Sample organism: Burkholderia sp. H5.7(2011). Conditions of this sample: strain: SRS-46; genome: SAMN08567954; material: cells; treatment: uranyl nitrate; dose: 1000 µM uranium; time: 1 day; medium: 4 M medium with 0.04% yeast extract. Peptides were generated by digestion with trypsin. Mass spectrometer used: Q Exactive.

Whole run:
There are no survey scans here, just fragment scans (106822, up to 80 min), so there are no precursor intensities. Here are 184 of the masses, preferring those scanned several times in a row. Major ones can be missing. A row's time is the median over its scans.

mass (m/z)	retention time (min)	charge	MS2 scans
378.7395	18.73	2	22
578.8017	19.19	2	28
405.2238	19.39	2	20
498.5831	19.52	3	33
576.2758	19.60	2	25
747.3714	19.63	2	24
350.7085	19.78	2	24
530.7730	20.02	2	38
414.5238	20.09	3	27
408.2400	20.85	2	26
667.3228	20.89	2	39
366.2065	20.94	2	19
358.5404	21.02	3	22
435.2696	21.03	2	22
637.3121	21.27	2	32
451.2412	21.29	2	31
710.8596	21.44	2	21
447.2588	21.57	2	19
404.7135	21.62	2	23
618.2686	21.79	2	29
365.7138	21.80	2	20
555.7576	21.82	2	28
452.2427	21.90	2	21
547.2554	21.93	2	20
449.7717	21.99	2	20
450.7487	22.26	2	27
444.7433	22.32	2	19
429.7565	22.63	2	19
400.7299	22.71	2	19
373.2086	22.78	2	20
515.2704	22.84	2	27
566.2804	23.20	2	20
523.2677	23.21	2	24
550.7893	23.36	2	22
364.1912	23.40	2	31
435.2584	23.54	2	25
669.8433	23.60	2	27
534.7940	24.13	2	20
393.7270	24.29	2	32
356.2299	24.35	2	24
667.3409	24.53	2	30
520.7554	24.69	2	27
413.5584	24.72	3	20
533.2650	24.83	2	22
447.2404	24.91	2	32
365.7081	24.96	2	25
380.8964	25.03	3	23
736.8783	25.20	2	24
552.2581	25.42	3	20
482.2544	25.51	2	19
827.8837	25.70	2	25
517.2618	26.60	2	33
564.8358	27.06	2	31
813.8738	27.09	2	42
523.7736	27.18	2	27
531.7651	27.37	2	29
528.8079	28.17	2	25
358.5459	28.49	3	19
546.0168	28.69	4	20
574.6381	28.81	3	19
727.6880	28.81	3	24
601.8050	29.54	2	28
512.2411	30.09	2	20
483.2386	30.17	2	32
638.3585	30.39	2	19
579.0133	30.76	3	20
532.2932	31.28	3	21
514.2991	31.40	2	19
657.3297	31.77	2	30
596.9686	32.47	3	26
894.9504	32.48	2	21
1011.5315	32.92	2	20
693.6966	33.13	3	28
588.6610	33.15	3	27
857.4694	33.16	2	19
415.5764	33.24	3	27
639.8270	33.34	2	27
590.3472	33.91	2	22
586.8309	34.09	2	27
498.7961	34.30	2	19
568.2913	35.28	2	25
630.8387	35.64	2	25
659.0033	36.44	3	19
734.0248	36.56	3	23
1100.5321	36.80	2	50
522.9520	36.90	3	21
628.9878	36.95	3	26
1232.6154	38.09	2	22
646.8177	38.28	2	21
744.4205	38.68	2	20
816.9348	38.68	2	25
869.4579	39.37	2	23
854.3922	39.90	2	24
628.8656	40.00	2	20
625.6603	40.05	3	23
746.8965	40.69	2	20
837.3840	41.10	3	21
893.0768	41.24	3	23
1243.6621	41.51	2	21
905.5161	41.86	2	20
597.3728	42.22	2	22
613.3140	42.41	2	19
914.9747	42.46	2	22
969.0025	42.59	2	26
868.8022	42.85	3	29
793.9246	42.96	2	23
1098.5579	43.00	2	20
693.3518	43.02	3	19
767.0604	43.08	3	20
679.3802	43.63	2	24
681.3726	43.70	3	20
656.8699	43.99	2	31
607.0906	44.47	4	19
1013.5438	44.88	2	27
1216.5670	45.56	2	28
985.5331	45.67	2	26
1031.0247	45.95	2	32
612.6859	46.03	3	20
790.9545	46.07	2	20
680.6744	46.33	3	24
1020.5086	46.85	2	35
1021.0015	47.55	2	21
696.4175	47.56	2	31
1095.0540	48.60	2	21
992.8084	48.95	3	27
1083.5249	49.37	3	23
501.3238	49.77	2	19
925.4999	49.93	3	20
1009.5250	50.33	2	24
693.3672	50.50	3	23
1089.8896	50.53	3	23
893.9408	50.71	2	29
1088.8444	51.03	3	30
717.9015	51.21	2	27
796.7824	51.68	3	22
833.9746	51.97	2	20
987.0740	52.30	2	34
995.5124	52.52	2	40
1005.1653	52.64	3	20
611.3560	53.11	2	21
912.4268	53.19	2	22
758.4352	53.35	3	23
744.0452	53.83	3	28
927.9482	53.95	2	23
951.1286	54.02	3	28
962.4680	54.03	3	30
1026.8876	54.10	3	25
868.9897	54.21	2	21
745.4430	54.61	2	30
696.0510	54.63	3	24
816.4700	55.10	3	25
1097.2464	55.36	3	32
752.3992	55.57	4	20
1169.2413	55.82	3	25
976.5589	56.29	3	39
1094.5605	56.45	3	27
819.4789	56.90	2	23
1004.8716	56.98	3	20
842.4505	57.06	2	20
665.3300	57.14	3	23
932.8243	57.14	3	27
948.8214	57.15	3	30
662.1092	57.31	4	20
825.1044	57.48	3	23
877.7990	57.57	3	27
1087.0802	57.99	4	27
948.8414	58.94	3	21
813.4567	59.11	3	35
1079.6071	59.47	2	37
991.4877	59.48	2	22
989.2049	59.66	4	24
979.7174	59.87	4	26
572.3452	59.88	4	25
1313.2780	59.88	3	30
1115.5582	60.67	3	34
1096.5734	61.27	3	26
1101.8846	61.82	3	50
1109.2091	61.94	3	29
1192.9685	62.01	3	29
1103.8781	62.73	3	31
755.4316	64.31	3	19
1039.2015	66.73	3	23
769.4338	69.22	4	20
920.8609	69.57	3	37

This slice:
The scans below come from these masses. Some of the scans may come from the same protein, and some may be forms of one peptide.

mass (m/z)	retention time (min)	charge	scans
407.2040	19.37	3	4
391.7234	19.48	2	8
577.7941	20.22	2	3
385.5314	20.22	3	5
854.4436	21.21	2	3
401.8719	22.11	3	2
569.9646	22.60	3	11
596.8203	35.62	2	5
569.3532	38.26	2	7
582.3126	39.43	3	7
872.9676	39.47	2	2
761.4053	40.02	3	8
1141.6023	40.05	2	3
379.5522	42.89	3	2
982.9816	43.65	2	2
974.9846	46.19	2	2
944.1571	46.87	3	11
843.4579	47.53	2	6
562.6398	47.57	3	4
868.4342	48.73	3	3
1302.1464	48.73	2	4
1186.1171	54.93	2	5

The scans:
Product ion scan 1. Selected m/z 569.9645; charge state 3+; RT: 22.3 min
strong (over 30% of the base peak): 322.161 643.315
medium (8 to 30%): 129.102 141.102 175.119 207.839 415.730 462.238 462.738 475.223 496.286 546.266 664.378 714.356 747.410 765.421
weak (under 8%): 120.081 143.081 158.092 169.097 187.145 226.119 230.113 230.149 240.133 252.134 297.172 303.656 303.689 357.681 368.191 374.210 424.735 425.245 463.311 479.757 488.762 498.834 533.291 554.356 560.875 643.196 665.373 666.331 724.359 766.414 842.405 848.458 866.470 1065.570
Interpretation: KPAGAAPATTQAPAGAGDR
Match confidence: 0.99
Other contenders: none
Identified fragments: 143.081 [internal-AA], 158.092 [y1-NH3], 169.097 [b4-NH3^2], 175.119 [y1], 226.119 [internal-PAG], 230.113 [internal-TQ], 240.133 [b6-NH3^2], 297.172 [b7^2], 322.161 [y7^2], 357.681 [y8^2], 368.191 [internal-QAPA], 374.210 [b9-H2O^2], 424.735 [b10-H2O^2], 425.245 [b5], 475.223 [y5], 488.762 [b11-H2O^2], 496.286 [b6], 533.291 [b12^2], 546.266 [y6], 643.315 [y7], 664.378 [b8], 714.356 [y8], 747.410 [b9-H2O], 765.421 [b9], 842.405 [y9], 848.458 [b10-H2O], 866.470 [b10], 1065.570 [b12]

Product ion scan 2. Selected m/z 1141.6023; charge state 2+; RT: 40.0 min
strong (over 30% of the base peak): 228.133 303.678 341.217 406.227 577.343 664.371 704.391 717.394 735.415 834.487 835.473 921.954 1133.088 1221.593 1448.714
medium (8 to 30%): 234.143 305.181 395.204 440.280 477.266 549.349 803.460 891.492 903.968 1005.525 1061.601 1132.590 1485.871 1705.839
Interpretation: VQIVHSAVGGISESDVNLATASK
Match confidence: 0.99
Other contenders: none
Identified fragments: 228.133 [b2], 234.143 [y2], 305.181 [y3], 341.217 [b3], 395.204 [internal-VHSA], 406.227 [y4], 440.280 [b4], 477.266 [y5], 549.349 [a5], 577.343 [b5], 664.371 [b6], 704.391 [y7], 717.394 [b7-H2O], 735.415 [b7], 803.460 [y8], 834.487 [b8], 891.492 [b9], 921.954 [y19^2], 1005.525 [y10], 1061.601 [b11], 1132.590 [precursor-H2O^2], 1133.088 [precursor-NH3^2], 1221.593 [y12], 1448.714 [y15], 1705.839 [y18]

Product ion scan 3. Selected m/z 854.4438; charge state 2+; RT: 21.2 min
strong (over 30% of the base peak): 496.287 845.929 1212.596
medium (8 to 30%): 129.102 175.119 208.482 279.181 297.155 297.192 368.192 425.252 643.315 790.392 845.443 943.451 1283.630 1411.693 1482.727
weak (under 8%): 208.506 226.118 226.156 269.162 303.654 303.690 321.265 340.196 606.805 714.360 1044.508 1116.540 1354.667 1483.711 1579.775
Same neutral mass as scan 1, in a different charge state. Shared peaks include that scan's b5, b6, y1, y7 and y8.
Interpretation: KPAGAAPATTQAPAGAGDR
Match confidence: 0.99
Other contenders: none
Identified fragments: 175.119 [y1], 226.118 [internal-PAG], 226.156 [b2], 279.181 [b3-H2O], 297.155 [internal-QAP], 297.192 [b3], 368.192 [internal-QAPA], 425.252 [b5], 496.287 [b6], 606.805 [y13^2], 643.315 [y7], 714.360 [y8], 790.392 [y18^2], 845.443 [precursor-H2O^2], 845.929 [precursor-NH3^2], 943.451 [y10], 1044.508 [y11], 1212.596 [y13], 1283.630 [y14], 1354.667 [y15], 1411.693 [y16], 1482.727 [y17], 1579.775 [y18]

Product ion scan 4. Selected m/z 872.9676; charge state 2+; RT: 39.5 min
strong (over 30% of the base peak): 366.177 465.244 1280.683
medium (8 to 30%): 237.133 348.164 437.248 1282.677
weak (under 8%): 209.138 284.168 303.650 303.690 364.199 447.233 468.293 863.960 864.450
Interpretation: EVHVPETISVADLAHK
Match confidence: 0.90
Other contenders: none
Identified fragments: 209.138 [internal-VH-CO], 237.133 [internal-VH], 284.168 [y2], 348.164 [b3-H2O], 366.177 [b3], 437.248 [a4], 447.233 [b4-H2O], 465.244 [b4], 468.293 [y4], 863.960 [precursor-H2O^2], 864.450 [precursor-NH3^2], 1280.683 [y12]

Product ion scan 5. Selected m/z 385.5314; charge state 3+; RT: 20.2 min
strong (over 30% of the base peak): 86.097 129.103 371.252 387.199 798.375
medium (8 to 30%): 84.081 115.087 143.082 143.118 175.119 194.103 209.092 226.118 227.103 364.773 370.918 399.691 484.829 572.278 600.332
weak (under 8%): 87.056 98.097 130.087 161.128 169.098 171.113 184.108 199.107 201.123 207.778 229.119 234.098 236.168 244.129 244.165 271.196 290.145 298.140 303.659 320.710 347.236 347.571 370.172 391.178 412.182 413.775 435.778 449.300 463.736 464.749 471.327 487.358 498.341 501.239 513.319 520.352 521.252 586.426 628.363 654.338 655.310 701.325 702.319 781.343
Interpretation: IDKPEANPDR
Match confidence: 0.99
Other contenders: none
Identified fragments: 84.081 [immonium K-NH3], 86.097 [immonium L/I], 87.056 [immonium N], 175.119 [y1], 194.103 [y3^2], 199.107 [internal-PE-CO], 201.123 [a2], 209.092 [internal-PE-H2O], 227.103 [internal-PE], 229.119 [b2], 244.129 [internal-DK], 290.145 [y2], 298.140 [internal-PEA], 370.172 [y3-NH3], 387.199 [y3], 391.178 [y7-NH3^2], 399.691 [y7^2], 412.182 [internal-PEAN], 463.736 [y8^2], 501.239 [y4], 521.252 [y9^2], 572.278 [y5], 654.338 [b6], 701.325 [y6], 781.343 [y7-NH3], 798.375 [y7]

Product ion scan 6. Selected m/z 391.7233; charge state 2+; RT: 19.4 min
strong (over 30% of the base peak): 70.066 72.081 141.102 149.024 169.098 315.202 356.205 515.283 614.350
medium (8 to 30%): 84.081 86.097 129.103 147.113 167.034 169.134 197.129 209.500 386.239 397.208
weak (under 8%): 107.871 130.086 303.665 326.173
Interpretation: APVEAPAK
Match confidence: 0.99
Other contenders: none
Identified fragments: 70.066 [immonium P], 72.081 [immonium V], 84.081 [immonium K-NH3], 129.103 [y1-H2O], 130.086 [y1-NH3], 141.102 [a2], 147.113 [y1], 169.098 [b2], 169.134 [internal-PV-CO], 197.129 [internal-PV], 315.202 [y3], 326.173 [internal-PVE], 356.205 [y7^2], 386.239 [y4], 397.208 [b4], 515.283 [y5], 614.350 [y6]

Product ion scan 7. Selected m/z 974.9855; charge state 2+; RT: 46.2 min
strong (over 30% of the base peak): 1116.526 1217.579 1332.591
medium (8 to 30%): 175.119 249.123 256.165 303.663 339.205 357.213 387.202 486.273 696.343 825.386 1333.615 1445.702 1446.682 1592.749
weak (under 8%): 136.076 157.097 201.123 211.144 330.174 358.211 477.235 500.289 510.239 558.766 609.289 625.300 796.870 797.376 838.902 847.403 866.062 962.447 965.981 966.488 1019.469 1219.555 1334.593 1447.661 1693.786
Interpretation: GVVTFLDTPGHEAFTAMR
Match confidence: 0.99
Other contenders: none
Identified fragments: 157.097 [b2], 175.119 [y1], 201.123 [internal-VT], 249.123 [internal-TF], 256.165 [b3], 339.205 [b4-H2O], 357.213 [b4], 477.235 [internal-TFLD], 486.273 [b5-H2O], 510.239 [y9^2], 558.766 [y10^2], 609.289 [y11^2], 625.300 [y5], 696.343 [y6], 796.870 [y14^2], 797.376 [y14^2 iso1], 825.386 [y7], 838.902 [y15-NH3^2], 847.403 [y15^2], 962.447 [y8], 965.981 [precursor-H2O^2], 966.488 [precursor-H2O^2 iso1], 1019.469 [y9], 1116.526 [y10], 1217.579 [y11], 1332.591 [y12], 1445.702 [y13], 1592.749 [y14], 1693.786 [y15]

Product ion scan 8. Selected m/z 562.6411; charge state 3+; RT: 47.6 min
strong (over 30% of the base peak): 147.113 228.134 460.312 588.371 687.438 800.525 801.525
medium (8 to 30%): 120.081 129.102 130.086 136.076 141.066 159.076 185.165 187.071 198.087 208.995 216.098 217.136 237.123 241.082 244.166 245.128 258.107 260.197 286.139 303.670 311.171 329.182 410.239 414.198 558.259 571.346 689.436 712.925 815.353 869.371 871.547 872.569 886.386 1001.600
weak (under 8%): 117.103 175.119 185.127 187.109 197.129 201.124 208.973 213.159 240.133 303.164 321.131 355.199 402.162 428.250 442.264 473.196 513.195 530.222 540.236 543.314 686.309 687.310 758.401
Interpretation: ADVQGSQEALVQSLLK
Match confidence: 0.99
Other contenders: none
Identified fragments: 129.102 [y1-H2O], 130.086 [y1-NH3], 147.113 [y1], 159.076 [a2], 185.127 [internal-AL], 185.165 [internal-LV-CO], 187.071 [b2], 198.087 [internal-SQ-H2O], 201.124 [internal-SL], 213.159 [internal-LV], 216.098 [internal-SQ], 228.134 [internal-VQ], 258.107 [internal-QE], 260.197 [y2], 286.139 [b3], 311.171 [internal-QSL-H2O], 329.182 [internal-QSL], 402.162 [internal-GSQE], 414.198 [b4], 428.250 [internal-LVQS], 442.264 [internal-QSLL], 460.312 [y4], 540.236 [b6-H2O], 571.346 [y5-NH3], 588.371 [y5], 686.309 [b7], 687.438 [y6], 800.525 [y7], 815.353 [b8], 869.371 [b9-NH3], 886.386 [b9]

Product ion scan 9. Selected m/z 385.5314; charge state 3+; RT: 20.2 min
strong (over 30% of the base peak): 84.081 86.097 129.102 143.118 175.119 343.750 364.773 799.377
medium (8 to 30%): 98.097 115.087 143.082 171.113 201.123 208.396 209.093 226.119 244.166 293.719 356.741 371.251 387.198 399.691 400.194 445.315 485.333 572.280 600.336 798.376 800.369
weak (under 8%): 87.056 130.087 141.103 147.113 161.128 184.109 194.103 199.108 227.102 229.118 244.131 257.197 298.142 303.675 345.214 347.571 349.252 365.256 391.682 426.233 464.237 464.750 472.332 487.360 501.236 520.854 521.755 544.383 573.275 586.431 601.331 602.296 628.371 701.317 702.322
The same precursor as scan 5 and at about the same time. Recurring here: that scan's y1, y3, y3^2, y4, y5, y6, y7 and y7^2.
Interpretation: IDKPEANPDR
Match confidence: 0.99
Other contenders: none
Identified fragments: 84.081 [immonium K-NH3], 86.097 [immonium L/I], 87.056 [immonium N], 175.119 [y1], 194.103 [y3^2], 201.123 [a2], 229.118 [b2], 298.142 [internal-PEA], 387.198 [y3], 399.691 [y7^2], 426.233 [internal-KPEA], 501.236 [y4], 572.280 [y5], 701.317 [y6], 798.376 [y7]

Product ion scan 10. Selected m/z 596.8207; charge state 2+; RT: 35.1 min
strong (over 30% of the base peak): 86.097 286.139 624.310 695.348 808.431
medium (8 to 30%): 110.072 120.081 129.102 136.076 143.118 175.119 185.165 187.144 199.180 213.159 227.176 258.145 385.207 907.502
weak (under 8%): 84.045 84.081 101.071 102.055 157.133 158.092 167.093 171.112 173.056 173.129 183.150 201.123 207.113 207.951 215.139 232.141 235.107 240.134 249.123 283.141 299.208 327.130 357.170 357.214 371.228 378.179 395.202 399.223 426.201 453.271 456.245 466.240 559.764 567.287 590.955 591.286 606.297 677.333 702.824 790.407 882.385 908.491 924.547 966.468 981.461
Interpretation: GDIVLAGTAYGR
Match confidence: 0.99
Other contenders: none
Identified fragments: 86.097 [immonium L/I], 136.076 [immonium Y], 158.092 [y1-NH3], 173.056 [b2], 175.119 [y1], 185.165 [internal-IV-CO], 207.113 [internal-AY-CO], 213.159 [internal-IV], 232.141 [y2], 235.107 [internal-AY], 258.145 [a3], 286.139 [b3], 357.214 [a4], 378.179 [y3-NH3], 385.207 [b4], 395.202 [y3], 466.240 [y4], 567.287 [y5], 606.297 [y6-H2O], 624.310 [y6], 677.333 [y7-H2O], 695.348 [y7], 808.431 [y8], 907.502 [y9]

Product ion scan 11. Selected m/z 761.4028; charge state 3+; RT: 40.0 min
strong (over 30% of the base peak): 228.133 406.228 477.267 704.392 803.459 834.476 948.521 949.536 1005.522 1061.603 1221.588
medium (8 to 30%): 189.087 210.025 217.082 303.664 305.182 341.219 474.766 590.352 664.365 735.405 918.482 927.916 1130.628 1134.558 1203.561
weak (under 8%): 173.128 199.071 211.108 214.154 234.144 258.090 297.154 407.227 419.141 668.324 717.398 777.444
Same neutral mass as scan 2, at another charge and at about the same time. Recurring here: scan 2's y2, y3, y4, y5, y7, y8, y10 and y12.
Interpretation: VQIVHSAVGGISESDVNLATASK
Match confidence: 0.99
Other contenders: none
Identified fragments: 189.087 [internal-SE-CO], 199.071 [internal-SE-H2O], 211.108 [b2-NH3], 217.082 [internal-SE], 228.133 [b2], 234.144 [y2], 305.182 [y3], 341.219 [b3], 406.228 [y4], 419.141 [internal-SESD], 474.766 [b10^2], 477.267 [y5], 590.352 [y6], 664.365 [b6], 704.392 [y7], 717.398 [b7-H2O], 735.405 [b7], 803.459 [y8], 834.476 [b8], 918.482 [y9], 948.521 [b10], 1005.522 [y10], 1061.603 [b11], 1130.628 [b12-H2O], 1134.558 [y11], 1203.561 [y12-H2O], 1221.588 [y12]

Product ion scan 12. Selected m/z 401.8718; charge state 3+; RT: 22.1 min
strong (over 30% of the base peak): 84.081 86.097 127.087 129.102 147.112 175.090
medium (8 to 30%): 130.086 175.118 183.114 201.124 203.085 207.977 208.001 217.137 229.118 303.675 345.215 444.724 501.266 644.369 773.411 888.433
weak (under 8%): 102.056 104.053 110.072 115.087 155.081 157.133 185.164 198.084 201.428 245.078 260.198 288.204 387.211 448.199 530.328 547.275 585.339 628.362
Interpretation: AMLDENGKPTK
Match confidence: 0.99
Other contenders: none
Identified fragments: 84.081 [immonium K-NH3], 86.097 [immonium L/I], 102.056 [immonium E], 104.053 [immonium M], 129.102 [y1-H2O], 130.086 [y1-NH3], 147.112 [y1], 175.090 [a2], 201.124 [internal-LD-CO], 203.085 [b2], 229.118 [internal-LD], 245.078 [internal-DE], 345.215 [y3], 387.211 [y7^2], 444.724 [y8^2], 501.266 [y9^2], 530.328 [y5], 644.369 [y6], 773.411 [y7], 888.433 [y8]

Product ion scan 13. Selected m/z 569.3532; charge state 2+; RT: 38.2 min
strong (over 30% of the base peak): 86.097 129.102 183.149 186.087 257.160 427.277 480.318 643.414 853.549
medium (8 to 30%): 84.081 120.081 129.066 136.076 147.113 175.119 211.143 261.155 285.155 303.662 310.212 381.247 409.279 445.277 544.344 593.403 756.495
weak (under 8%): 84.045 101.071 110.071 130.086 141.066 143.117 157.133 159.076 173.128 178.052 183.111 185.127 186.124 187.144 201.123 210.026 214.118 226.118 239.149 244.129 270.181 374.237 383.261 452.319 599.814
Interpretation: AGGVPIVVAINK
Match confidence: 0.99
Other contenders: none
Identified fragments: 84.081 [immonium K-NH3], 86.097 [immonium L/I], 101.071 [a2], 129.066 [b2], 129.102 [y1-H2O], 130.086 [y1-NH3], 147.113 [y1], 157.133 [internal-AI-CO], 183.149 [internal-PI-CO], 185.127 [internal-AI], 186.087 [b3], 211.143 [internal-PI], 214.118 [internal-GGV], 244.129 [y2-NH3], 257.160 [a4], 261.155 [y2], 270.181 [internal-VVA], 285.155 [b4], 310.212 [internal-VPI], 374.237 [y3], 409.279 [internal-VPIV], 427.277 [y8^2], 445.277 [y4], 480.318 [internal-PIVVA], 544.344 [y5], 593.403 [internal-PIVVAI], 643.414 [y6], 756.495 [y7], 853.549 [y8]

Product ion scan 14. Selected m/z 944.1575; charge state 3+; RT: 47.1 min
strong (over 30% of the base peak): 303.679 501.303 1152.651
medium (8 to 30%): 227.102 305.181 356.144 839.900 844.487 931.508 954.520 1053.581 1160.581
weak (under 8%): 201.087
Interpretation: VKQELVAEGVVPEEYGGDSPFVPVSAK
Match confidence: 0.90
Other contenders: none
Identified fragments: 201.087 [internal-AE], 227.102 [internal-PE], 305.181 [y3], 356.144 [internal-PEE], 501.303 [y5], 839.900 [y16^2], 844.487 [y8], 931.508 [y9], 954.520 [b9], 1053.581 [b10], 1152.651 [b11], 1160.581 [y12]

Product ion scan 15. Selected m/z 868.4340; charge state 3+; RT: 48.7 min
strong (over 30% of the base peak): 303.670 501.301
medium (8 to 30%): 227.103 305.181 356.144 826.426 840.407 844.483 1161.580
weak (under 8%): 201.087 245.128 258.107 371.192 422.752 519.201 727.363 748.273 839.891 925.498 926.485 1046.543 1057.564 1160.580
Against scan 14, the neutral mass is about 227.17 Da lighter. Recurring here: scan 14's y3, y5, y8, y12 and y16^2. Shifted by that mass: scan 14's b9 to 727.363 (b7 here), b10 to 826.426 (b8 here), b11 to 925.498 (b9 here).
Interpretation: QELVAEGVVPEEYGGDSPFVPVSAK
Match confidence: 0.90
Other contenders: none
Identified fragments: 201.087 [internal-AE], 227.103 [internal-PE], 245.128 [internal-PF], 258.107 [b2], 305.181 [y3], 356.144 [internal-PEE], 371.192 [b3], 422.752 [y8^2], 501.301 [y5], 727.363 [b7], 826.426 [b8], 839.891 [y16^2], 844.483 [y8], 925.498 [b9], 1046.543 [y10], 1160.580 [y12], 1161.580 [y12 iso1]

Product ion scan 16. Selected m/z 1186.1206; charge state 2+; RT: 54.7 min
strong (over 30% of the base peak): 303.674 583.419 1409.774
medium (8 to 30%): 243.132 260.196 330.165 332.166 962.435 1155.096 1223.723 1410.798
Interpretation: LESMLEQMGEGEVQNLPLIIK
Match confidence: 0.90
Other contenders: none
Identified fragments: 243.132 [b2], 260.196 [y2], 330.165 [b3], 583.419 [y5], 962.435 [b8], 1223.723 [y11], 1409.774 [y13]

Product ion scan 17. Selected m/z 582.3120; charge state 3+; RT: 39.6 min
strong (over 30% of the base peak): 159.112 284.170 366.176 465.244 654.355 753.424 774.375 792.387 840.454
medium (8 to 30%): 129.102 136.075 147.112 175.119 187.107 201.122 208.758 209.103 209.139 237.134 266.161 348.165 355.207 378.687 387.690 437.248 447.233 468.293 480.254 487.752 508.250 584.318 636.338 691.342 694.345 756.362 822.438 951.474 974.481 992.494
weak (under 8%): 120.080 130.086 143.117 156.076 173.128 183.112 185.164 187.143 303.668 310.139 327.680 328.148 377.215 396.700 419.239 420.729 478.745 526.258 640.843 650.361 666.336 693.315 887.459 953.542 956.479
The same neutral mass as scan 4, in a different charge state and at about the same time. Shared peaks include that scan's b3, b4, y2 and y4.
Interpretation: EVHVPETISVADLAHK
Match confidence: 0.99
Other contenders: none
Identified fragments: 129.102 [y1-H2O], 130.086 [y1-NH3], 147.112 [y1], 159.112 [internal-SV-CO], 187.107 [internal-SV], 201.122 [a2], 209.103 [internal-AH], 209.139 [internal-VH-CO], 237.134 [internal-VH], 266.161 [y2-H2O], 284.170 [y2], 310.139 [internal-PET-H2O], 327.680 [y6^2], 328.148 [internal-PET], 348.165 [b3-H2O], 355.207 [y3], 366.176 [b3], 377.215 [y7^2], 387.690 [b7-H2O^2], 396.700 [b7^2], 420.729 [y8^2], 437.248 [a4], 447.233 [b4-H2O], 465.244 [b4], 468.293 [y4], 487.752 [b9-H2O^2], 636.338 [y6-H2O], 640.843 [y12^2], 654.355 [y6], 691.342 [b6], 753.424 [y7], 774.375 [b7-H2O], 792.387 [b7], 822.438 [y8-H2O], 840.454 [y8], 887.459 [b8-H2O], 953.542 [y9], 974.481 [b9-H2O], 992.494 [b9]

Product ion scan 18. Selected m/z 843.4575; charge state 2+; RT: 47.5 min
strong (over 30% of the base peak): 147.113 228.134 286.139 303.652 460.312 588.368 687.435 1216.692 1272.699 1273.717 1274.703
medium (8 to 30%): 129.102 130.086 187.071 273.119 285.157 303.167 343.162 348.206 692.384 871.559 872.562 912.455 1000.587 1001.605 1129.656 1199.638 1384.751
Same neutral mass as scan 8, in a different charge state and at about the same time. Recurring here: that scan's b2, b3, y1, y4, y5 and y6.
Interpretation: ADVQGSQEALVQSLLK
Match confidence: 0.99
Other contenders: none
Identified fragments: 129.102 [y1-H2O], 130.086 [y1-NH3], 147.113 [y1], 187.071 [b2], 228.134 [internal-VQ], 273.119 [internal-QGS], 285.157 [internal-VQG], 286.139 [b3], 343.162 [internal-DVQ], 460.312 [y4], 588.368 [y5], 687.435 [y6], 692.384 [y13-NH3^2], 871.559 [y8], 1000.587 [y9], 1272.699 [y12]

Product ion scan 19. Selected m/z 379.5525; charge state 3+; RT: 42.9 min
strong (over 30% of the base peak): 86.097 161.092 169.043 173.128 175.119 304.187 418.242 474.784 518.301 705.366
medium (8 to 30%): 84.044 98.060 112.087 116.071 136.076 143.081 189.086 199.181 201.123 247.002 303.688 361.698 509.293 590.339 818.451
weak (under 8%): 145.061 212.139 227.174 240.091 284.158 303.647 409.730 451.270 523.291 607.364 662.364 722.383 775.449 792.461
Interpretation: TSLLDYIRR
Match confidence: 0.99
Other contenders: none
Identified fragments: 86.097 [immonium L/I], 112.087 [immonium R-NH3], 136.076 [immonium Y], 161.092 [a2], 173.128 [internal-SL-CO], 175.119 [y1], 189.086 [b2], 199.181 [internal-LL-CO], 201.123 [internal-SL], 227.174 [internal-LL], 284.158 [b3-H2O], 304.187 [y4^2], 361.698 [y5^2], 409.730 [y6-NH3^2], 418.242 [y6^2], 474.784 [y7^2], 509.293 [y8-H2O^2], 518.301 [y8^2], 590.339 [y4-NH3], 607.364 [y4], 705.366 [y5-NH3], 818.451 [y6-NH3]

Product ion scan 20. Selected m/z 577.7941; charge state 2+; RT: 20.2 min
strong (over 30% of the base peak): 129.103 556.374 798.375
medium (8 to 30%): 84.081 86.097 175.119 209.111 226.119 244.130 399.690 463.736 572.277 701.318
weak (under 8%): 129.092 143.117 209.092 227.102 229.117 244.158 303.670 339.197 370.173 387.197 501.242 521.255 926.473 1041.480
Same neutral mass as scan 5, at another charge and at about the same time. The peaks in common include scan 5's y3, y4, y5, y6, y7, y7^2, y8^2 and y9^2.
Interpretation: IDKPEANPDR
Match confidence: 0.99
Other contenders: none
Identified fragments: 84.081 [immonium K-NH3], 86.097 [immonium L/I], 175.119 [y1], 209.092 [internal-PE-H2O], 227.102 [internal-PE], 229.117 [b2], 244.130 [internal-DK], 339.197 [b3-H2O], 370.173 [y3-NH3], 387.197 [y3], 399.690 [y7^2], 463.736 [y8^2], 501.242 [y4], 521.255 [y9^2], 572.277 [y5], 701.318 [y6], 798.375 [y7], 926.473 [y8], 1041.480 [y9]

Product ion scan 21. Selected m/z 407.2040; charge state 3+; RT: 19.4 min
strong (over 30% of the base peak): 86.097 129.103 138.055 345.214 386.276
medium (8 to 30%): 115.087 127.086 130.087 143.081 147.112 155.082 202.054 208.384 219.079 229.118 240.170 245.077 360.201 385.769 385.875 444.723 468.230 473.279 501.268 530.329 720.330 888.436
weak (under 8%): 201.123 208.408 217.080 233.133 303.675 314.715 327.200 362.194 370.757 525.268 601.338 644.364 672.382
Relative to scan 12, the neutral mass is about 16.00 Da heavier. Recurring here: scan 12's y1, y3, y5, y6, y8, y8^2 and y9^2. Shifted by that mass: that scan's b2 to 219.079.
Interpretation: AM(+15.99)LDENGKPTK
Match confidence: 0.99
Other contenders: none
Identified fragments: 86.097 [immonium L/I], 129.103 [y1-H2O], 130.087 [y1-NH3], 147.112 [y1], 155.082 [b2-CH4SO], 219.079 [b2], 327.200 [y3-H2O], 345.214 [y3], 444.723 [y8^2], 501.268 [y9^2], 530.329 [y5], 644.364 [y6], 888.436 [y8]

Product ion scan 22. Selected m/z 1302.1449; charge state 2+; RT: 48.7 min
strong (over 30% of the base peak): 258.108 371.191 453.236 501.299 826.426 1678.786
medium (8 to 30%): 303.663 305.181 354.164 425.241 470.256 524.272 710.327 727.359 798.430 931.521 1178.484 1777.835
Same neutral mass as scan 15, in a different charge state and at about the same time. Shared peaks include scan 15's b2, b3, b7, b8, y3 and y5.
Interpretation: QELVAEGVVPEEYGGDSPFVPVSAK
Match confidence: 0.90
Other contenders: none
Identified fragments: 258.108 [b2], 305.181 [y3], 354.164 [b3-NH3], 371.191 [b3], 453.236 [b4-NH3], 470.256 [b4], 501.299 [y5], 524.272 [b5-NH3], 710.327 [b7-NH3], 727.359 [b7], 798.430 [a8], 826.426 [b8], 931.521 [y9], 1678.786 [y16], 1777.835 [y17]

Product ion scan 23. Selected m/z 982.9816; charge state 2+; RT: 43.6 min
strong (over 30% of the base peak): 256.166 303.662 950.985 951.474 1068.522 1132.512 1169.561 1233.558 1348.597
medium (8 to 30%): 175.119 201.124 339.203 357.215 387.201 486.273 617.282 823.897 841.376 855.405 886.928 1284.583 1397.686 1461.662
Relative to scan 7, the neutral mass is about 15.99 Da heavier. Shared peaks include that scan's b3, b4 and y1. Moved by the same mass, divided by the ion's charge: scan 7's y7 to 841.376, y10 to 1132.512, y11 to 1233.558, y11^2 to 617.282, y12 to 1348.597.
Interpretation: GVVTFLDTPGHEAFTAM(+15.99)R
Match confidence: 0.90
Other contenders: none
Identified fragments: 175.119 [y1], 201.124 [internal-VT], 256.166 [b3], 339.203 [b4-H2O], 357.215 [b4], 486.273 [b5-H2O], 617.282 [y11^2], 841.376 [y7], 855.405 [y15^2], 886.928 [b17-H2O^2], 1068.522 [y10-CH4SO], 1132.512 [y10], 1169.561 [y11-CH4SO], 1233.558 [y11], 1348.597 [y12], 1461.662 [y13]

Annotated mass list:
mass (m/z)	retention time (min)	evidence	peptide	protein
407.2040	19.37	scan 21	AM(+15.99)LDENGKPTK	infB
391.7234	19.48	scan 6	APVEAPAK	infB
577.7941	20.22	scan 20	IDKPEANPDR	infB
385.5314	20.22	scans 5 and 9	IDKPEANPDR	infB
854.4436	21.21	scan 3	KPAGAAPATTQAPAGAGDR	infB
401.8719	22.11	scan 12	AMLDENGKPTK	infB
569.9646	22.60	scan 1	KPAGAAPATTQAPAGAGDR	infB
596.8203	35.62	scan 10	GDIVLAGTAYGR	infB
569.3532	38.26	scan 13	AGGVPIVVAINK	infB
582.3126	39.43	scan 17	EVHVPETISVADLAHK	infB
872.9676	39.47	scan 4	EVHVPETISVADLAHK	infB
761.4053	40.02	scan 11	VQIVHSAVGGISESDVNLATASK	infB
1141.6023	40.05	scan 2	VQIVHSAVGGISESDVNLATASK	infB
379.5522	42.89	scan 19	TSLLDYIRR	infB
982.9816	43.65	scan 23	GVVTFLDTPGHEAFTAM(+15.99)R	infB
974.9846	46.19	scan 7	GVVTFLDTPGHEAFTAMR	infB
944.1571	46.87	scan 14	VKQELVAEGVVPEEYGGDSPFVPVSAK	infB
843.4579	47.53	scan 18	ADVQGSQEALVQSLLK	infB
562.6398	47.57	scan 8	ADVQGSQEALVQSLLK	infB
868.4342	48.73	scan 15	QELVAEGVVPEEYGGDSPFVPVSAK	infB
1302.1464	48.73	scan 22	QELVAEGVVPEEYGGDSPFVPVSAK	infB
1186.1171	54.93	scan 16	LESMLEQMGEGEVQNLPLIIK	infB

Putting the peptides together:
- Scans 1, 2, 3, 4, 5, 6, 7, 8, 9, 10, 11, 12, 13, 14, 15, 16, 17, 18, 19, 20, 21, 22 and 23: 14 peptides of Translation initiation factor IF-2 (infB, A0A102JV47, Burkholderia ubonensis). These scans cover residues 307-325, 387-402, 484-492, 517-534, 567-615, 638-645, 673-684, 687-697, 753-789 and 797-819 of its 968 residues.